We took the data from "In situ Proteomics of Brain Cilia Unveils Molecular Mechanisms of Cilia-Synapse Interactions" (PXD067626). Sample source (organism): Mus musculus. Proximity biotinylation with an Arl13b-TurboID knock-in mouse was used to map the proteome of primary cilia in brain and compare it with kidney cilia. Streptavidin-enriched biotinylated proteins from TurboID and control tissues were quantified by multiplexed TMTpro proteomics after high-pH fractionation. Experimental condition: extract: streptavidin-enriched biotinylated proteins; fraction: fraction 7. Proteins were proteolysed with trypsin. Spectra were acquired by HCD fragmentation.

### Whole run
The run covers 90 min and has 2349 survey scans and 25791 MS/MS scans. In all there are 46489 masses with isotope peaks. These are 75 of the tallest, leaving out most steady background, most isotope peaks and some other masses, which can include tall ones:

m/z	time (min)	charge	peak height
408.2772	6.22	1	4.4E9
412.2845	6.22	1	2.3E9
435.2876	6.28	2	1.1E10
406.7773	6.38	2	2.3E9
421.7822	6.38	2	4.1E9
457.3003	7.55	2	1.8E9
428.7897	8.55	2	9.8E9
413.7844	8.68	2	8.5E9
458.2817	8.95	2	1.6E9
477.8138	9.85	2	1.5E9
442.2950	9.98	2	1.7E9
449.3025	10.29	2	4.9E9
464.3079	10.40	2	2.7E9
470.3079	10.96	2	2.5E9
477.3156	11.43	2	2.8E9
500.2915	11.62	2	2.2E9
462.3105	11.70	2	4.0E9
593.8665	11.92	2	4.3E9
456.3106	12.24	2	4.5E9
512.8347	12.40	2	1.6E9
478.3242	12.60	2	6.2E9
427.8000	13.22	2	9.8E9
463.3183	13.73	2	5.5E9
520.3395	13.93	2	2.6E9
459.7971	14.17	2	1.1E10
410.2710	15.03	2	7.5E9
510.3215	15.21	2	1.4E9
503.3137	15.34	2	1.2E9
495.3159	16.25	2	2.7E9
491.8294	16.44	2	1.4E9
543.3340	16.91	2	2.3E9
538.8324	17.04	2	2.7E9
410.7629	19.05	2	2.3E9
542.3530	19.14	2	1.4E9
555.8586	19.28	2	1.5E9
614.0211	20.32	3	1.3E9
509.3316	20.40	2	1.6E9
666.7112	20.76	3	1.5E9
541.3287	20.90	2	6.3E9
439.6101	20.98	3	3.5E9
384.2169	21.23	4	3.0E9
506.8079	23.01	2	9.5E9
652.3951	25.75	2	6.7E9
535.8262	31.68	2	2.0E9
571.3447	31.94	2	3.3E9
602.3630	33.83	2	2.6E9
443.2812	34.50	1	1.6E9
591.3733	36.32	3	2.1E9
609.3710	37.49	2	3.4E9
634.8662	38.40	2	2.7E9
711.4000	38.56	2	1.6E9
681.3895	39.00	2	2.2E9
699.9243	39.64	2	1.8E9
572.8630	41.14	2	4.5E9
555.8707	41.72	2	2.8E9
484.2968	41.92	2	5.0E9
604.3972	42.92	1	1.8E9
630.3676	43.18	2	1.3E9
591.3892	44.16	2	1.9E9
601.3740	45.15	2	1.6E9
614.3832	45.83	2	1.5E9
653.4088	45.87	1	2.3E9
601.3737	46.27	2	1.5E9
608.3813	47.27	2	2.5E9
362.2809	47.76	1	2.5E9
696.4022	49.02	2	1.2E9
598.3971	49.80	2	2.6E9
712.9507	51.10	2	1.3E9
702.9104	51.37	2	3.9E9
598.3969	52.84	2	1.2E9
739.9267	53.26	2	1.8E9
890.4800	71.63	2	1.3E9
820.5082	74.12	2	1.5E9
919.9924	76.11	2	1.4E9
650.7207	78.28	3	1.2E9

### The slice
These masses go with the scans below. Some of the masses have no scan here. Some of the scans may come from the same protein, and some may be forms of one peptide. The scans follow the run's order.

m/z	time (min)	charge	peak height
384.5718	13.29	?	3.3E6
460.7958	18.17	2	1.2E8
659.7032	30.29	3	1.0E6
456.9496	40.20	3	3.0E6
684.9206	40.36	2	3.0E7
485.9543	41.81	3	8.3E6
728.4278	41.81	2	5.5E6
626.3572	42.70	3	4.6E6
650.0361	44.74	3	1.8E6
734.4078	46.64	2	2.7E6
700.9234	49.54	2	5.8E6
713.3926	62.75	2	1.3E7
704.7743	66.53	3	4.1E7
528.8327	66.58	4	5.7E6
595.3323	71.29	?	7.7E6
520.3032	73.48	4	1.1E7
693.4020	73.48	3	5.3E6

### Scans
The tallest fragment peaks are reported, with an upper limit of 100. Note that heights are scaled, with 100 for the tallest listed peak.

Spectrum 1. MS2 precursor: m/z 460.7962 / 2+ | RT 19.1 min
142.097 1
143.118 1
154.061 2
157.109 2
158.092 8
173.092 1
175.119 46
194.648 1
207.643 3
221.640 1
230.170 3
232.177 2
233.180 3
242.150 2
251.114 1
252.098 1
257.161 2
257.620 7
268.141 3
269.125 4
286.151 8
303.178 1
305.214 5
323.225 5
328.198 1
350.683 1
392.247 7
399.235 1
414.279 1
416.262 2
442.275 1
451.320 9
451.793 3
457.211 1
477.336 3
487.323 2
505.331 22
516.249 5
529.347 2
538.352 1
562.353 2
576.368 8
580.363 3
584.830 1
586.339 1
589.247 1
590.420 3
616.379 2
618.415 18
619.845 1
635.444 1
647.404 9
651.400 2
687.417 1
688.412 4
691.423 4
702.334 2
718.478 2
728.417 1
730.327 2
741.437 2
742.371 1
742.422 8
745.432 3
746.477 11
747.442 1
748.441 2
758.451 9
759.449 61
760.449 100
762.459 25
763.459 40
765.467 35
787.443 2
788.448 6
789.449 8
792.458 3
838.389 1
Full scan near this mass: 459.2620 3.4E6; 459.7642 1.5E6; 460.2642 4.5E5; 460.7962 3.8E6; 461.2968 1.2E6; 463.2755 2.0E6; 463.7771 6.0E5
Explained peaks: none made
Top candidate: unassigned

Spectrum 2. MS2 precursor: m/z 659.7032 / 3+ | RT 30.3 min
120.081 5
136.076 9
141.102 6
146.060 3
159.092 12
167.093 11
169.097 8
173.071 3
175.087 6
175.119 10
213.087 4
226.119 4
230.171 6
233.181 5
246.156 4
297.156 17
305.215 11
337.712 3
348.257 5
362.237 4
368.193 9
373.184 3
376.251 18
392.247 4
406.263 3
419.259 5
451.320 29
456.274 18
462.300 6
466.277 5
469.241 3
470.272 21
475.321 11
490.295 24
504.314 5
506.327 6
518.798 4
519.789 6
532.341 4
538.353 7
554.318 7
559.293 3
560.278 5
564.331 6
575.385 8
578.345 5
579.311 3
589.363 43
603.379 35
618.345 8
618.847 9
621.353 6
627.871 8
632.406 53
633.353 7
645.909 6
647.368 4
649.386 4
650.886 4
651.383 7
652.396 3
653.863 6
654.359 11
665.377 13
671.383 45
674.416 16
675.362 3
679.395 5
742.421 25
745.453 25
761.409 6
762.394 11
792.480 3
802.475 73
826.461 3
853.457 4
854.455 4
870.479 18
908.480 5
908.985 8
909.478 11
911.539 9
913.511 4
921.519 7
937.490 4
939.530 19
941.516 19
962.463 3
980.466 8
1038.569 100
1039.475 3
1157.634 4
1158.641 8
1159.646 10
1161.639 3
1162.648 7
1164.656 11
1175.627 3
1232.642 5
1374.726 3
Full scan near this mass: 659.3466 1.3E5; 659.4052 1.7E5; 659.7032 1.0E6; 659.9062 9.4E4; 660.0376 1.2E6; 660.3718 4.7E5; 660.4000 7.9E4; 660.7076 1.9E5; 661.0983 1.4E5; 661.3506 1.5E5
Explained peaks: y10 at 1038.569, b6 at 802.475, y6 at 671.383, b3 at 603.379, b5 at 745.453, y7 at 742.421, b2 at 490.295, b7++ at 470.272, y9 at 941.516, b7 at 939.530, y8 at 870.479, internal-PAQ at 297.156, b4 at 674.416, whole tag at 305.215, y6-NH3 at 654.359, y1 at 175.119, internal-PAQA at 368.193, b10++ M+1 at 618.847, a7 at 911.539, internal-PA at 169.097, b10++ at 618.345, a3 at 575.385, b7-H2O at 921.519, b9++ at 554.318, a2 at 462.300, b11++ at 653.863, y10++ at 519.789, internal-PA-CO at 141.102, y12 at 1232.642, b1 at 419.259, b8++ at 518.798, y8-NH3 M+1 at 854.455, y8-NH3 at 853.457, y11 at 1175.627, y14 at 1374.726, y11-H2O++ at 579.311, y3-NH3 at 373.184
Top candidate: [+304.2071]-NALAAGHPAQAPAINTR - secure, 99%
From: Spectrin beta chain (Sptbn2, Q68FG2)

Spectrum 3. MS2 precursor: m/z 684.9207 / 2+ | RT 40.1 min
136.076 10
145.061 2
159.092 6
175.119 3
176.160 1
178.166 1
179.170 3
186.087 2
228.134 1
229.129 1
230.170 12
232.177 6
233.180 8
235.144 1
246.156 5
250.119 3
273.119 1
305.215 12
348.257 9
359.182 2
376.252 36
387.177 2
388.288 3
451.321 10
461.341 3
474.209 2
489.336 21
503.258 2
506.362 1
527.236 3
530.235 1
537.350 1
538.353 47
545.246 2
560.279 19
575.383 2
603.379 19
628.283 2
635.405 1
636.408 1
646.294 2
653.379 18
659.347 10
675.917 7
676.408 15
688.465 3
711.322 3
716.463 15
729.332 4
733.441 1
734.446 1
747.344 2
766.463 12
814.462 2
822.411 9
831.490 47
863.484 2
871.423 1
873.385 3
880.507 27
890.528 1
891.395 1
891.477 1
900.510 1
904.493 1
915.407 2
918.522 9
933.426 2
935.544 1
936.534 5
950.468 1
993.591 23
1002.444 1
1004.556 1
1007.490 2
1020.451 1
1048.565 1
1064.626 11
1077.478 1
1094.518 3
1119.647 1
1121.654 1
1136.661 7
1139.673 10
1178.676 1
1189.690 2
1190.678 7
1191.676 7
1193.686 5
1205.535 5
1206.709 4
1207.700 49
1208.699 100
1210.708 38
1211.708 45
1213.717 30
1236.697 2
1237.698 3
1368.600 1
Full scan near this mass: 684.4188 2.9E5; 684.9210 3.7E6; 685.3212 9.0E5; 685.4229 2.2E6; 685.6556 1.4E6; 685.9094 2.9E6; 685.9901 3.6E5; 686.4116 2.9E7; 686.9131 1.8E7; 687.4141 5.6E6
Explained peaks: y2 at 538.353, b5 at 831.490, b1 at 376.252, y5 at 880.507, y6 at 993.591, b2 at 489.336, b3 at 603.379, y3 at 653.379, prec-NH3++ at 676.408, b4 at 716.463, whole tag at 305.215, y4 at 766.463, y1 at 451.321, a1 at 348.257, b6 at 918.522, prec-H2O++ at 675.917, a2 at 461.341, a4 at 688.465, y5-NH3 at 863.484, a3 at 575.383, b5-NH3 at 814.462, a6 at 890.528, b6-H2O at 900.510
Top candidate: [+304.2071]-AINLDSK[+304.2071] - secure, 99%
From: Regulator of G-protein signaling 7 (Rgs7, O54829)

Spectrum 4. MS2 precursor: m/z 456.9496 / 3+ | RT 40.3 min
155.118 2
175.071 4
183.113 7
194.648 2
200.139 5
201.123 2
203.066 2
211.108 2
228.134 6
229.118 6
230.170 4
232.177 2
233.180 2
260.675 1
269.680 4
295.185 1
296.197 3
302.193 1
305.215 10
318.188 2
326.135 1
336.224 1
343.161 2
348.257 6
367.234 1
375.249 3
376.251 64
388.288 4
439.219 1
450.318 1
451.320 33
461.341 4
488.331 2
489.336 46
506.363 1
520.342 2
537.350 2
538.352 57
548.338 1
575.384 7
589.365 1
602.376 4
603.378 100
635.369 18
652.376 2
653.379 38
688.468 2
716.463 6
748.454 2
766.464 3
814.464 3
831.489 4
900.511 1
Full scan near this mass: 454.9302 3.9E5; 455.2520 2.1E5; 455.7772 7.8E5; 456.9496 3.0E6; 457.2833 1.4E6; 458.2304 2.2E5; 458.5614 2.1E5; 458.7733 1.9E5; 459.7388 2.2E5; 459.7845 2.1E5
Same neutral mass as scan 3, at another charge and at about the same time. Shared peaks include that scan's b2, b3, b4, b5, y1, y2, y3 and y4.
Explained peaks: b3 at 603.378, b1 at 376.251, y2 at 538.352, b2 at 489.336, y3 at 653.379, y1 at 451.320, y3-H2O at 635.369, whole tag at 305.215, a3 at 575.384, a1 at 348.257, internal-LD at 229.118, internal-IN at 228.134, b4 at 716.463, internal-IN-CO at 200.139, a2 at 461.341, y2++ at 269.680, b5 at 831.489, internal-DS-CO at 175.071, y4 at 766.464, b5-NH3 at 814.464, y4-H2O at 748.454, internal-LD-CO at 201.123, y2-H2O at 520.342, internal-DS at 203.066, y3-H2O++ at 318.188, a4 at 688.468, internal-NLD at 343.161, y2-H2O++ at 260.675, b6-H2O at 900.511
Top candidate: [+304.2071]-AINLDSK[+304.2071] - secure, 99%
From: Regulator of G-protein signaling 7 (Rgs7, O54829)

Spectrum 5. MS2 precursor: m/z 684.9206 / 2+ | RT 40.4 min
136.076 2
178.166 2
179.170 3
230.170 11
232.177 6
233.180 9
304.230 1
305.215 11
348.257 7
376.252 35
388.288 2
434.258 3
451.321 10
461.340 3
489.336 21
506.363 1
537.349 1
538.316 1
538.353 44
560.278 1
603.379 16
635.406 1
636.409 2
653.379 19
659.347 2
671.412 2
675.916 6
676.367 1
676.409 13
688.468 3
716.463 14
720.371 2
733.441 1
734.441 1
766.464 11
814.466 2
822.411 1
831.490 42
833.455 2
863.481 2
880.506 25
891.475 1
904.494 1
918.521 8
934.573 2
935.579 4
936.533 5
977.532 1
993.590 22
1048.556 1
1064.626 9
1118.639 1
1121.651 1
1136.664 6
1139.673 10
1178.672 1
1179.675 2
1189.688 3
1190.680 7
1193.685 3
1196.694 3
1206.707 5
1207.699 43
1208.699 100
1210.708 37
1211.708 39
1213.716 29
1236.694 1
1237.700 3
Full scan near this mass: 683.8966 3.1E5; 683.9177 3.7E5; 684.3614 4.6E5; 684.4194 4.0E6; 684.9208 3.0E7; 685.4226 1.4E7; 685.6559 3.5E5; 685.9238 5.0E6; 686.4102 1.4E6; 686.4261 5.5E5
Same precursor as scan 3 and at about the same time. Shared peaks include that scan's b5, b6, y1, y2, y3, y4, y5 and y6.
Explained peaks: y2 at 538.353, b5 at 831.490, b1 at 376.252, y5 at 880.506, y6 at 993.590, b2 at 489.336, y3 at 653.379, b3 at 603.379, b4 at 716.463, prec-NH3++ at 676.409, whole tag at 305.215, y4 at 766.464, y1 at 451.321, b6 at 918.521, a1 at 348.257, prec-H2O++ at 675.916, a4 at 688.468, a2 at 461.340, y5-NH3 at 863.481, b5-NH3 at 814.466
Top candidate: [+304.2071]-AINLDSK[+304.2071] - secure, 99%
From: Regulator of G-protein signaling 7 (Rgs7, O54829)

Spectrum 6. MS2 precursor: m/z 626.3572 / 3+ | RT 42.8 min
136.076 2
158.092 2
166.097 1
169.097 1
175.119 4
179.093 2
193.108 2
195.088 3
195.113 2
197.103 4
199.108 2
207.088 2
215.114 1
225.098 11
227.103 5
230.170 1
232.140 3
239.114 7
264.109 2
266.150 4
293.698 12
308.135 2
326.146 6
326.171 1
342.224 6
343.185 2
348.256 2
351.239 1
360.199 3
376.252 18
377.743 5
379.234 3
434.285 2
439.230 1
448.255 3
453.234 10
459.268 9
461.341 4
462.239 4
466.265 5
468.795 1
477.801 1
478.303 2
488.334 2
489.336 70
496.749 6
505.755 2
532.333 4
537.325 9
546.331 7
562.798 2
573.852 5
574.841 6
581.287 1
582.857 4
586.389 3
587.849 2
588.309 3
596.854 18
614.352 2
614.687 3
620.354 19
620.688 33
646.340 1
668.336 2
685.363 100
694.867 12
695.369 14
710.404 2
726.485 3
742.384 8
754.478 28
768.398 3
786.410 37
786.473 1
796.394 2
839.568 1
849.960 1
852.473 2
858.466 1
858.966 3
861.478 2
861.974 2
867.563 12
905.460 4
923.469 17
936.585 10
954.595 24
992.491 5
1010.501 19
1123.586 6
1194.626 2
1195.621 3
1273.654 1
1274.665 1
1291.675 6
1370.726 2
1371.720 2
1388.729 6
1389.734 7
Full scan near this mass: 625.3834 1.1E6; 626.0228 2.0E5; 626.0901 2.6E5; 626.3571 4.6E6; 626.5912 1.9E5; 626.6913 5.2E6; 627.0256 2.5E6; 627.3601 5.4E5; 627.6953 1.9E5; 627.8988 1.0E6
Explained peaks: y6 at 685.363, b2 at 489.336, y7 at 786.410, prec-NH3+++ at 620.688, b5 at 754.478, b7 at 954.595, prec-H2O+++ at 620.354, y9 at 1010.501, b1 at 376.252, b9++ at 596.854, y8 at 923.469, y13++ M+1 at 695.369, b6 at 867.563, y13++ at 694.867, internal-SH at 225.098, b7-H2O at 936.585, y8-H2O++ at 453.234, b8-H2O++ at 537.325, y4 at 459.268, internal-HT at 239.114, y13 M+1 at 1389.734, b8++ at 546.331, internal-SHT at 326.146, y13 at 1388.729, y9-H2O++ at 496.749, y12 at 1291.675, y10 at 1123.586, internal-PPALS at 466.265, internal-PE at 227.103, y9-H2O at 992.491, internal-PPA at 266.150, y1 at 175.119, y8++ at 462.239, internal-SH-CO at 197.103, y8-H2O at 905.460, a2 at 461.341, b3 at 586.389, internal-LPPA at 379.234, a5 at 726.485, y7-H2O at 768.398, y11 M+1 at 1195.621, y3 at 360.199, y5 at 588.309, y2 at 232.140, y11 at 1194.626, a1 at 348.256, y9++ at 505.755, y6-NH3 at 668.336, y1-NH3 at 158.092, internal-SHT-H2O at 308.135, b9-H2O++ at 587.849, y13-H2O M+1 at 1371.720, y6++ at 343.185, internal-SH-H2O at 207.088, internal-TP at 199.108, y13-H2O at 1370.726, internal-PP at 195.113, y2-NH3 at 215.114, a6 at 839.568, y12++ at 646.340, y12-H2O M+1 at 1274.665, internal-LSHT at 439.230, internal-PEV at 326.171, y12-H2O at 1273.654, internal-PA at 169.097
Top candidate: [+304.2071]-ALPPALSHTPEVQGR - secure, 99%
From: Spectrin beta chain (Sptbn2, Q68FG2)

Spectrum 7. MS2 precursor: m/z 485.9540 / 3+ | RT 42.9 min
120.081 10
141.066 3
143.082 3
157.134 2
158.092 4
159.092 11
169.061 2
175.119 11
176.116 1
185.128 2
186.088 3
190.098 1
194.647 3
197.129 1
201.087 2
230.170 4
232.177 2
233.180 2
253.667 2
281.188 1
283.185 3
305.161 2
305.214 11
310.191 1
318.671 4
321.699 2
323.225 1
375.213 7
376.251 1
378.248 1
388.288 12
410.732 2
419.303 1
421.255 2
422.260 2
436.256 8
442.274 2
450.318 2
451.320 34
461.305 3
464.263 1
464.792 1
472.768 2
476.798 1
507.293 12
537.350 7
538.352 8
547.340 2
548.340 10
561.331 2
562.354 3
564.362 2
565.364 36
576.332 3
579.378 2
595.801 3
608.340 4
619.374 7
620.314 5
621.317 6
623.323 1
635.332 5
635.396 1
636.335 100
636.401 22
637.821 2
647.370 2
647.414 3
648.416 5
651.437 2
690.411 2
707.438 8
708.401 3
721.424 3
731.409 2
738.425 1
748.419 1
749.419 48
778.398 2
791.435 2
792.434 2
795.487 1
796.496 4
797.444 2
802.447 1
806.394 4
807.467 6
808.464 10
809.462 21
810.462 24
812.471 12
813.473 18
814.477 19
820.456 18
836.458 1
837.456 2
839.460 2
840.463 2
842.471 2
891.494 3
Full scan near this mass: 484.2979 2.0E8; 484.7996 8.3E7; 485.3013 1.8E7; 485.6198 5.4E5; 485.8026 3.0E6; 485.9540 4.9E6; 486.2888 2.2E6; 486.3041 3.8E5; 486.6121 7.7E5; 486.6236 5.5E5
Explained peaks: b3 at 636.335, b4 at 749.419, y2 at 565.364, y1 at 451.320, y3 at 636.401, b5 at 820.456, b2 at 507.293, whole tag at 305.214, y2-NH3 at 548.340, b1 at 436.256, y4 at 707.438, y3-NH3 at 619.374, a3 at 608.340, internal-AN-CO at 158.092, a4 at 721.424, b6 at 891.494, y2++ at 283.185, internal-AN at 186.088, internal-AA at 143.082, y4-NH3 at 690.411, b4-H2O at 731.409, internal-AE at 201.087, internal-LA at 185.128, internal-LA-CO at 157.134, b5-H2O at 802.447, y3-NH3++ at 310.191
Top candidate: [+304.2071]-MAELAANK[+304.2071] - secure, 99%
From: Spectrin beta chain (Sptbn2, Q68FG2)

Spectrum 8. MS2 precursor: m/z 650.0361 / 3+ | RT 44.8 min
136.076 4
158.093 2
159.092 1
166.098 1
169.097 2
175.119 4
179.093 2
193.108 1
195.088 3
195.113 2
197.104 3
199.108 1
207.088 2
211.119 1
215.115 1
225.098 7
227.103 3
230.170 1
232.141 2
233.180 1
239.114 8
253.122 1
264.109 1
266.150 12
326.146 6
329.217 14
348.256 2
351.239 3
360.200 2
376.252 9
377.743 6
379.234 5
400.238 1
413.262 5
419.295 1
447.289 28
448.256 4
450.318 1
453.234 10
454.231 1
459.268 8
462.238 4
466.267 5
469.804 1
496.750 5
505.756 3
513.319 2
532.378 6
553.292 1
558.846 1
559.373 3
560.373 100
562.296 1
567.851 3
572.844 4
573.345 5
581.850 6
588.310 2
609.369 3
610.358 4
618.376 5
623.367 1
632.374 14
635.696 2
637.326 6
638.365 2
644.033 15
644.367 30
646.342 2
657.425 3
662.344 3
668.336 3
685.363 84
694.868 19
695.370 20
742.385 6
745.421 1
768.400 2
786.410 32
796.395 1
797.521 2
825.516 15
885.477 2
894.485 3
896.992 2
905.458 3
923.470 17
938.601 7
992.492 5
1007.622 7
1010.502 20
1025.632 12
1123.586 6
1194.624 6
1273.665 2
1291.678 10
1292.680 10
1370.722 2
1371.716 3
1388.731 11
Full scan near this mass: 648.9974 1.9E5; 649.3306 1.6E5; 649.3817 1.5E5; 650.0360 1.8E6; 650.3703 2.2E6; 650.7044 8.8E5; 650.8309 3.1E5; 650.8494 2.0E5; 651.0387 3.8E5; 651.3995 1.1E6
Against scan 6, this peptide measures about 71.04 Da heavier. The peaks in common include that scan's y9, y9++, y10, y11, y12, y12++, y13 and y13++. Moved by the same mass: scan 6's b2 to 560.373 (b3 here), b3 to 657.425 (b4 here), b5 to 825.516 (b6 here), b6 to 938.601 (b7 here), b7 to 1025.632 (b8 here).
Explained peaks: b3 at 560.373, y6 at 685.363, y7 at 786.410, prec-NH3+++ at 644.367, b2 at 447.289, y9 at 1010.502, y13++ M+1 at 695.370, y13++ at 694.868, y8 at 923.470, prec-H2O+++ at 644.033, b6 at 825.516, b10++ at 632.374, internal-PPA at 266.150, b8 at 1025.632, y13 at 1388.731, y12 M+1 at 1292.680, y12 at 1291.678, y8-H2O++ at 453.234, b1 at 376.252, y4 at 459.268, internal-HT at 239.114, b7 at 938.601, internal-SH at 225.098, b8-H2O at 1007.622, a3 at 532.378, y10 at 1123.586, b9++ at 581.850, y11 at 1194.624, internal-SHT at 326.146, internal-PPALS at 466.267, b9-H2O++ M+1 at 573.345, y9-H2O++ at 496.750, internal-ALPP at 379.234, y9-H2O at 992.492, b9-H2O++ at 572.844, y8++ at 462.238, y1 at 175.119, internal-SH-CO at 197.104, y8-H2O at 905.458, y13-H2O M+1 at 1371.716, y9++ at 505.756, internal-PE at 227.103, b4 at 657.425, y6-NH3 at 668.336, y3 at 360.200, y12-H2O at 1273.665, y2 at 232.141, internal-PP at 195.113, y7-H2O at 768.400, y5 at 588.310, y13-H2O at 1370.722, internal-SH-H2O at 207.088, y12++ at 646.342, internal-PA at 169.097, y1-NH3 at 158.093, a1 at 348.256, a6 at 797.521, b12++ at 745.421, y10-H2O++ at 553.292, b10-H2O++ at 623.367, a2 at 419.295, y10++ at 562.296, internal-HT-CO at 211.119, y2-NH3 at 215.115, internal-PEVQ at 454.231, internal-TP at 199.108
Top candidate: [+304.2071]-AALPPALSHTPEVQGR - secure, 99%
From: Spectrin beta chain (Sptbn2, Q68FG2)

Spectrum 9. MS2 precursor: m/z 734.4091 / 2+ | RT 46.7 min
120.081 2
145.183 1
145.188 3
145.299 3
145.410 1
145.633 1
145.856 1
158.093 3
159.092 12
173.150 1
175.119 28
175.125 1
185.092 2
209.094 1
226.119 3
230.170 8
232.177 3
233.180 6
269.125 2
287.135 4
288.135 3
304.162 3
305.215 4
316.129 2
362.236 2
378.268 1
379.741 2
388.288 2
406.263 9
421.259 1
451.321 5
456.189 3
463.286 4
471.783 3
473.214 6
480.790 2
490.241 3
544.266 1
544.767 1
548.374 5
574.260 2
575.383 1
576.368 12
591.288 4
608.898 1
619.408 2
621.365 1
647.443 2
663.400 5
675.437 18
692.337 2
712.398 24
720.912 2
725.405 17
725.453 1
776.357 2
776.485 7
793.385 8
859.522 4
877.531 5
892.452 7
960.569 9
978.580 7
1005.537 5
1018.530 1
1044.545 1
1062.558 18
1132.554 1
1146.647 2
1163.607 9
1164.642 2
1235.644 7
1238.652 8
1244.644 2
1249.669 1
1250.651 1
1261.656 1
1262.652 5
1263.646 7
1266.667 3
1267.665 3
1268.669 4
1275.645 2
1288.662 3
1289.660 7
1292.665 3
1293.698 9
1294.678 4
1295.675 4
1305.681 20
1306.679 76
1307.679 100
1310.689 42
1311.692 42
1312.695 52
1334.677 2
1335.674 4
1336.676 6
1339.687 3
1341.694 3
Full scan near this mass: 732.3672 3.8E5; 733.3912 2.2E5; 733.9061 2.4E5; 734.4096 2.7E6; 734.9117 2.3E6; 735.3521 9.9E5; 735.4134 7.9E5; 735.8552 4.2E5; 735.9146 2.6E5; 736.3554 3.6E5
Explained peaks: y1 at 175.119, b4 at 675.437, y9 at 1062.558, prec-H2O++ at 725.405, imm. W at 159.092, b3 at 576.368, b1 at 406.263, b9 at 1293.698, b7-H2O at 960.569, y6 at 793.385, b7 at 978.580, y7 at 892.452, b5 at 776.485, y3-NH3 at 473.214, a3 at 548.374, b6 at 877.531, y8 at 1005.537, b2 at 463.286, whole tag at 305.215, y4 at 591.288, b6-H2O at 859.522, y2-NH3 at 287.135, y3 at 490.241, y1-NH3 at 158.093, y2 at 304.162, y5 at 692.337, y4-NH3 at 574.260, b8-H2O at 1146.647, a4 at 647.443, y6-NH3 at 776.357, a1 at 378.268, y9-H2O at 1044.545
Top candidate: [+304.2071]-TGLVTTTWER - secure, 99%
From: DCC-interacting protein 13-beta (Appl2, Q8K3G9)

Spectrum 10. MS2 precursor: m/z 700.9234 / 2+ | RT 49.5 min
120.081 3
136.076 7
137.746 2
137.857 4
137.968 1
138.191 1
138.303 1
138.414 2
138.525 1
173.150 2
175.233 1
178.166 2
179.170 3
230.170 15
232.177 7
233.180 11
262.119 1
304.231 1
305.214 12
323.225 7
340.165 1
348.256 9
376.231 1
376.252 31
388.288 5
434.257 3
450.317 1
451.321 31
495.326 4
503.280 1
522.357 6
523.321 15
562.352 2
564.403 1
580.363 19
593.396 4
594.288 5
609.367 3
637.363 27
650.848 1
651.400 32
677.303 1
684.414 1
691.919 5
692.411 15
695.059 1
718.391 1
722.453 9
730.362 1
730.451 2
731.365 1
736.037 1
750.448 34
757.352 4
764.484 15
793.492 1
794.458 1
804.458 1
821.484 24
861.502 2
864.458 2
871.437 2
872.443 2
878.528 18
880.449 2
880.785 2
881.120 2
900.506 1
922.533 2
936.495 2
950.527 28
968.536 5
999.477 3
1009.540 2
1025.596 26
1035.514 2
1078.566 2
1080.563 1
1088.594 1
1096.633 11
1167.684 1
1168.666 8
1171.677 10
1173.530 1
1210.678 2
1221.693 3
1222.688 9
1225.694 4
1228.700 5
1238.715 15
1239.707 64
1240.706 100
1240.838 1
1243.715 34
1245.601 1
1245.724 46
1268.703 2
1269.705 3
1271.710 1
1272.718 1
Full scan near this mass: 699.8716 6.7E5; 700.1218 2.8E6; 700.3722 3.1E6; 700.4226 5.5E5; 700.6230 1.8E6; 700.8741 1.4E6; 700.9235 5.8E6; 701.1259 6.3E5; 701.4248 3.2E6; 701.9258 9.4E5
Explained peaks: b4 at 750.448, y3 at 651.400, y1 at 451.321, b1 at 376.252, b6 at 950.527, b3 at 637.363, y6 at 1025.596, b5 at 821.484, y2 at 580.363, y5 at 878.528, prec-NH3++ at 692.411, y4 at 764.484, b2 at 523.321, whole tag at 305.214, a4 at 722.453, a1 at 348.256, prec-H2O++ at 691.919, a2 at 495.326, a3 at 609.367, imm. F at 120.081, y5-NH3 at 861.502, a6 at 922.533, y2-H2O at 562.352, a5 at 793.492, internal-FN at 262.119, b5-NH3 at 804.458
Top candidate: [+304.2071]-AFNLAEK[+304.2071] - secure, 99%
From: Spectrin beta chain (Sptbn2, Q68FG2)

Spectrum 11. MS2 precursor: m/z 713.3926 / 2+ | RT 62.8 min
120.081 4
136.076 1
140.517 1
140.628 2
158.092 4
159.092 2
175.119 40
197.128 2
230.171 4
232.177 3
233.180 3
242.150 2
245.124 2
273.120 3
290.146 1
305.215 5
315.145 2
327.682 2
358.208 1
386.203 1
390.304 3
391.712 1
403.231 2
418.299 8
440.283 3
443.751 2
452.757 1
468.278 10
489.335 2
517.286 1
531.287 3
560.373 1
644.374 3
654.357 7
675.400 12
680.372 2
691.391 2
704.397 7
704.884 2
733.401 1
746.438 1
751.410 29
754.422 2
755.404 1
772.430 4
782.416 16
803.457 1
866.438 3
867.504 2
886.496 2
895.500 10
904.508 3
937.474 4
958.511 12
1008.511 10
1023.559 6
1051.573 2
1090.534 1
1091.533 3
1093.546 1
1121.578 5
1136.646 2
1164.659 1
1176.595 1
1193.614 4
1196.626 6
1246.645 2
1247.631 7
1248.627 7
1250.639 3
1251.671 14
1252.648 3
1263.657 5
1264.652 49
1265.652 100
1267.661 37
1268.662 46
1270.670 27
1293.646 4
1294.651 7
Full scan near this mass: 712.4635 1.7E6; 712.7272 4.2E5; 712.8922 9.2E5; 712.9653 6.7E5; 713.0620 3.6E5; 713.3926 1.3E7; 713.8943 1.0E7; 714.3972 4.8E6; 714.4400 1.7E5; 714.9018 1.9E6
Explained peaks: y1 at 175.119, b3 at 782.416, b7 at 1251.671, y7 at 958.511, b1 at 468.278, b4 at 895.500, b2 at 654.357, b5 at 1023.559, whole tag at 305.215, y1-NH3 at 158.092, y6 at 772.430, a1 at 440.283, y2-NH3 at 273.120, y4 at 531.287, y5 at 644.374, imm. W at 159.092, b6 at 1136.646, prec-NH3++ at 704.884, a3 at 754.422, a4 at 867.504, y3 at 403.231, y3-NH3 at 386.203, y2 at 290.146, imm. Y at 136.076, y6-NH3 at 755.404
Top candidate: [+304.2071]-YWQIQLDR - secure, 99%
From: Regulator of G-protein signaling 7 (Rgs7, O54829)
Probable second peptide in the scan: [+304.2071]-LAADAGTFLSR, charge 2, m/z 713.41; its peaks: b2 at 489.335, b3 at 560.373, b4 at 675.400, y6 at 680.372, b5 at 746.438, y7 at 751.410, b6 at 803.457, y8 at 866.438, b7 at 904.508, y9 at 937.474, y10 at 1008.511, b8 at 1051.573, b9 at 1164.659

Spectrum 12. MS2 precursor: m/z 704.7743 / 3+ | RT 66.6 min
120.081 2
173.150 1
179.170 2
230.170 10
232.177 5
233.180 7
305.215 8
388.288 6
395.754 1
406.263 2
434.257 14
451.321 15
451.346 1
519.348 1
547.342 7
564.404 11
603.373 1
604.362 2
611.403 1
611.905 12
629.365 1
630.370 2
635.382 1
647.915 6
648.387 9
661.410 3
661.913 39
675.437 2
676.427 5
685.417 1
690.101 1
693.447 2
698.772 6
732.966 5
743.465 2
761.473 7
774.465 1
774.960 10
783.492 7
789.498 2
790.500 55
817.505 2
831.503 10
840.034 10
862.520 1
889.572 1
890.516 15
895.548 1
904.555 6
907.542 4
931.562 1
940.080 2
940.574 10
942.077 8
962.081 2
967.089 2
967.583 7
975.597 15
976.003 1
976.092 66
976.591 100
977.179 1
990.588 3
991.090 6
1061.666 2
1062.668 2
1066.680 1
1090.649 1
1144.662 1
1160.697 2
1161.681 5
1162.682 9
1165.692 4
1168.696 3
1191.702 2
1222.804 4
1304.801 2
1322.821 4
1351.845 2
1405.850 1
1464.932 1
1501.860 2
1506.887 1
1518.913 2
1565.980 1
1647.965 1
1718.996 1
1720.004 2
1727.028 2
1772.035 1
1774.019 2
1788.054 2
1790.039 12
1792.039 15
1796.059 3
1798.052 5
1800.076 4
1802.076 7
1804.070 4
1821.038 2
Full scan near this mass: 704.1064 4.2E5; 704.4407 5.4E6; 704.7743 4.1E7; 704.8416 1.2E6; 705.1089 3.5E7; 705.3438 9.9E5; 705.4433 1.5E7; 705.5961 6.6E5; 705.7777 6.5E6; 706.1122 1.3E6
Explained peaks: y4 at 790.500, b6++ at 661.913, y1 at 451.321, b5 at 890.516, b1 at 434.257, y5++ at 611.905, y2 at 564.404, y9++ at 840.034, b8++ at 774.960, b9++ at 831.503, b3 at 648.387, whole tag at 305.215, y8++ at 783.492, b4 at 761.473, b2 at 547.342, prec-H2O+++ at 698.772, y7++ at 732.966, y6++ at 676.427, b6 at 1322.821, y5 at 1222.804, y3 at 693.447, b6-H2O at 1304.801, a1 at 406.263, y6 at 1351.845, b4-H2O at 743.465, y3-H2O at 675.437, y4++ at 395.754, y8 at 1565.980, y7 at 1464.932, a2 at 519.348, a5 at 862.520
Top candidate: [+304.2071]-ELTLEK[+304.2071]PELK[+304.2071] - secure, 99%
From: Spectrin beta chain (Sptbn2, Q68FG2)

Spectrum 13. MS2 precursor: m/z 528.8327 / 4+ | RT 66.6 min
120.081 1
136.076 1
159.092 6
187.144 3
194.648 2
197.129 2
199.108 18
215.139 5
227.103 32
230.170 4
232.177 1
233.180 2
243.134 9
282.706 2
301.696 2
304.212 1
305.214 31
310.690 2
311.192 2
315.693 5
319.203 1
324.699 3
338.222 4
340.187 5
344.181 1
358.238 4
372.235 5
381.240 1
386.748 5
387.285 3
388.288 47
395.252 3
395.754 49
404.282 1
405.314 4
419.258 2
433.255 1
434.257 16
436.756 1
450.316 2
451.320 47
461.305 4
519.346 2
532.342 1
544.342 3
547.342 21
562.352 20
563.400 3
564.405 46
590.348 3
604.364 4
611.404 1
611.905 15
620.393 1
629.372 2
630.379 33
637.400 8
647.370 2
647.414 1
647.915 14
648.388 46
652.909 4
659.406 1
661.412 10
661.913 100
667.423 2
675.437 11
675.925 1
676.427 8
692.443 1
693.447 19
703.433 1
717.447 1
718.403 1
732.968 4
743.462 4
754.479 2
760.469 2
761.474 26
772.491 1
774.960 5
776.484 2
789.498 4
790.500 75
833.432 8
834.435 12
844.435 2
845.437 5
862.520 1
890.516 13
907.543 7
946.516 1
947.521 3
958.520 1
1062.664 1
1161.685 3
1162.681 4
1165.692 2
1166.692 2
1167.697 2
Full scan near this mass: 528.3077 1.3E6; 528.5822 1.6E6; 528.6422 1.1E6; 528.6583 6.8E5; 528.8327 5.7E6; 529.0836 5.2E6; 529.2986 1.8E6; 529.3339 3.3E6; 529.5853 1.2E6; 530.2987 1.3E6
Same neutral mass as scan 12, at another charge and at about the same time. Shared peaks include scan 12's y1, y2, y3, y4, y4++, y5++, y6++ and y7++.
Explained peaks: b6++ at 661.913, y4 at 790.500, y4++ at 395.754, y1 at 451.320, b3 at 648.388, y2 at 564.405, b3-H2O at 630.379, internal-PE at 227.103, whole tag at 305.214, b4 at 761.474, b2 at 547.342, internal-EK[+304.2071] at 562.352, y3 at 693.447, internal-PE-CO at 199.108, b1 at 434.257, y5++ at 611.905, b5 at 890.516, y3-H2O at 675.437, internal-LE at 243.134, y6++ at 676.427, internal-PEL at 340.187, b8++ at 774.960, y4-H2O++ at 386.748, internal-LT at 215.139, b4-H2O at 743.462, y3-H2O++ at 338.222, y7++ at 732.968, b6-H2O++ at 652.909, internal-LT-CO at 187.144, internal-EK[+304.2071]-H2O at 544.342, a2 at 519.346, y6-H2O++ at 667.423, internal-LT-H2O at 197.129, internal-TLEK[+304.2071] at 776.484, y2++ at 282.706, internal-EK[+304.2071]P at 659.406, y4-H2O at 772.491, a3 at 620.393, internal-TLE at 344.181, a5 at 862.520
Top candidate: [+304.2071]-ELTLEK[+304.2071]PELK[+304.2071] - secure, 99%
From: Spectrin beta chain (Sptbn2, Q68FG2)

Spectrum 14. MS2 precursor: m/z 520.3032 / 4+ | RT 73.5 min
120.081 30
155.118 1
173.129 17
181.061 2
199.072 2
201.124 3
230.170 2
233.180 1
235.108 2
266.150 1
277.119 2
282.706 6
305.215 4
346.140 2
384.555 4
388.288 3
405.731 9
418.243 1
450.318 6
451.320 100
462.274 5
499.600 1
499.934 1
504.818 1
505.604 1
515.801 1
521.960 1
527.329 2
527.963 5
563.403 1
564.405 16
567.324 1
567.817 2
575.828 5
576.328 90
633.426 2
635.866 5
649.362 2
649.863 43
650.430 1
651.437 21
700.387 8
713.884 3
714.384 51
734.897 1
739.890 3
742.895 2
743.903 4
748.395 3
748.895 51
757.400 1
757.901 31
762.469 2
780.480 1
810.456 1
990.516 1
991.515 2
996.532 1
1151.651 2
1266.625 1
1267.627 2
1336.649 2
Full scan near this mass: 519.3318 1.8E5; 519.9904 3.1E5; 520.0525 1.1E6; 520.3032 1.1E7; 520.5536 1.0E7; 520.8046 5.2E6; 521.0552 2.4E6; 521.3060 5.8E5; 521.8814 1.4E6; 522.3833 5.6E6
Explained peaks: y1 at 451.320, b7++ at 576.328, b9++ at 714.384, b10-H2O++ at 748.895, b8++ at 649.863, b10++ at 757.901, imm. F at 120.081, y3 at 651.437, internal-SL-CO at 173.129, y2 at 564.405, b4++ at 405.731, y2++ at 282.706, b5++ at 462.274, b7+++ at 384.555, whole tag at 305.215, internal-SL at 201.124, b7 at 1151.651, y3-H2O at 633.426, internal-FE at 277.119, b7-NH3++ at 567.817, y4-H2O at 762.469, b10+++ at 505.604, b4 at 810.456, prec-H2O++++ at 515.801, y4 at 780.480, b7-H2O++ at 567.324
Top candidate: [+304.2071]-HRPDLLDFESLK[+304.2071] - secure, 99%
From: Spectrin beta chain (Sptbn2, Q68FG2)

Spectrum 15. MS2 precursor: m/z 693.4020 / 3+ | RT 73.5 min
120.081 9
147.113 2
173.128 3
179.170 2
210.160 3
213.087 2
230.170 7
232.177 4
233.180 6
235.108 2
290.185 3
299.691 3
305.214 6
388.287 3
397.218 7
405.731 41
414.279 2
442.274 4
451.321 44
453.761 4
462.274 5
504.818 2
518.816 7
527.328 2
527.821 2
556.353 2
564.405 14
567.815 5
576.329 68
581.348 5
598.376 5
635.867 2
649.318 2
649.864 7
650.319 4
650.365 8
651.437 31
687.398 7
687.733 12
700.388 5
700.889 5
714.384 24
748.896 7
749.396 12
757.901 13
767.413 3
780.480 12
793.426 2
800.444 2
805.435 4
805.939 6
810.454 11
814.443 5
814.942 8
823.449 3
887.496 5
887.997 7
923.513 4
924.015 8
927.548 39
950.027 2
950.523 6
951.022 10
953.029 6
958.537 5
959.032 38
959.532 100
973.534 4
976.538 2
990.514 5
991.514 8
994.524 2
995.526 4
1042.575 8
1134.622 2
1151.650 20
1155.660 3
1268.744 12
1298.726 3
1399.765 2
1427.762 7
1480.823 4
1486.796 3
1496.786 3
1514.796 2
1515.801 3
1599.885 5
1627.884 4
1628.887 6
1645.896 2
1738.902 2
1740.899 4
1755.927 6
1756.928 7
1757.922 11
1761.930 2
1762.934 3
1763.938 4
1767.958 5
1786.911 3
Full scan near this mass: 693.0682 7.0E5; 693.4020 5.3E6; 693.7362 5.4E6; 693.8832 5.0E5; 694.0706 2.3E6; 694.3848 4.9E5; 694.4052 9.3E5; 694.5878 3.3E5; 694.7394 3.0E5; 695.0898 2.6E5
The same neutral mass as scan 14, in a different charge state and at about the same time. The peaks in common include scan 14's b7++, b8++, b9++, b10++, y1, y2, y3 and y4.
Explained peaks: b7++ at 576.329, y1 at 451.321, b4++ at 405.731, y5 at 927.548, y3 at 651.437, b9++ at 714.384, b7 at 1151.650, y2 at 564.405, b10++ at 757.901, b10-H2O++ M+1 at 749.396, prec-NH3+++ at 687.733, y8 at 1268.744, y4 at 780.480, b4 at 810.454, imm. F at 120.081, b11++ M+1 at 814.942, b8++ M+1 at 650.365, y6 at 1042.575, b10-H2O++ at 748.896, b6++ at 518.816, b9 at 1427.762, b8++ at 649.864, prec-H2O+++ at 687.398, b4-NH3++ at 397.218, whole tag at 305.214, b11 M+1 at 1628.887, b11-H2O++ M+1 at 805.939, b7-NH3++ at 567.815, b5++ at 462.274, b2 at 598.376, a11 at 1599.885, b11++ at 814.443, b2-NH3 at 581.348, b5-NH3++ at 453.761, b11 at 1627.884, b11-H2O++ at 805.435, b1 at 442.274, y10 at 1480.823, y7 at 1155.660, b2++ at 299.691, b10-H2O at 1496.786, b10 M+1 at 1515.801, b8 at 1298.726, a10 at 1486.796, internal-PD at 213.087, b10 at 1514.796, b4-NH3 at 793.426, a1 at 414.279, a9 at 1399.765, b7-NH3 at 1134.622
Top candidate: [+304.2071]-HRPDLLDFESLK[+304.2071] - secure, 99%
From: Spectrin beta chain (Sptbn2, Q68FG2)

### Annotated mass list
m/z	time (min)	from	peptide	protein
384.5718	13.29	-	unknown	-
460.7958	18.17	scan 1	unknown	-
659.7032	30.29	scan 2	[+304.2071]-NALAAGHPAQAPAINTR	Sptbn2
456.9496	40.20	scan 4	[+304.2071]-AINLDSK[+304.2071]	Rgs7
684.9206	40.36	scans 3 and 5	[+304.2071]-AINLDSK[+304.2071]	Rgs7
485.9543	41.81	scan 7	[+304.2071]-MAELAANK[+304.2071]	Sptbn2
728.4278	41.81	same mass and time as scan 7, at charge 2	[+304.2071]-MAELAANK[+304.2071]	Sptbn2
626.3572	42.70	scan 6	[+304.2071]-ALPPALSHTPEVQGR	Sptbn2
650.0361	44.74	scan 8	[+304.2071]-AALPPALSHTPEVQGR	Sptbn2
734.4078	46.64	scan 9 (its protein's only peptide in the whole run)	[+304.2071]-TGLVTTTWER	Appl2 (rests on one peptide)
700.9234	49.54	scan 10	[+304.2071]-AFNLAEK[+304.2071]	Sptbn2
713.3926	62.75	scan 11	[+304.2071]-YWQIQLDR	Rgs7
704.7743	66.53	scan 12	[+304.2071]-ELTLEK[+304.2071]PELK[+304.2071]	Sptbn2
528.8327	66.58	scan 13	[+304.2071]-ELTLEK[+304.2071]PELK[+304.2071]	Sptbn2
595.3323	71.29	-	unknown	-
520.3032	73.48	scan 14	[+304.2071]-HRPDLLDFESLK[+304.2071]	Sptbn2
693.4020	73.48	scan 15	[+304.2071]-HRPDLLDFESLK[+304.2071]	Sptbn2

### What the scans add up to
- Scans 2, 6, 7, 8, 10, 12, 13, 14 and 15: 7 peptides of Spectrin beta chain (Sptbn2, Q68FG2). These scans cover residues 218-229, 240-246, 811-826, 1023-1039, 1323-1330 and 1342-1351 of its 2388 residues.
- Scans 3, 4, 5 and 11: 2 peptides of Regulator of G-protein signaling 7 (Rgs7, O54829). These scans cover residues 264-271 and 396-402 of its 469 residues.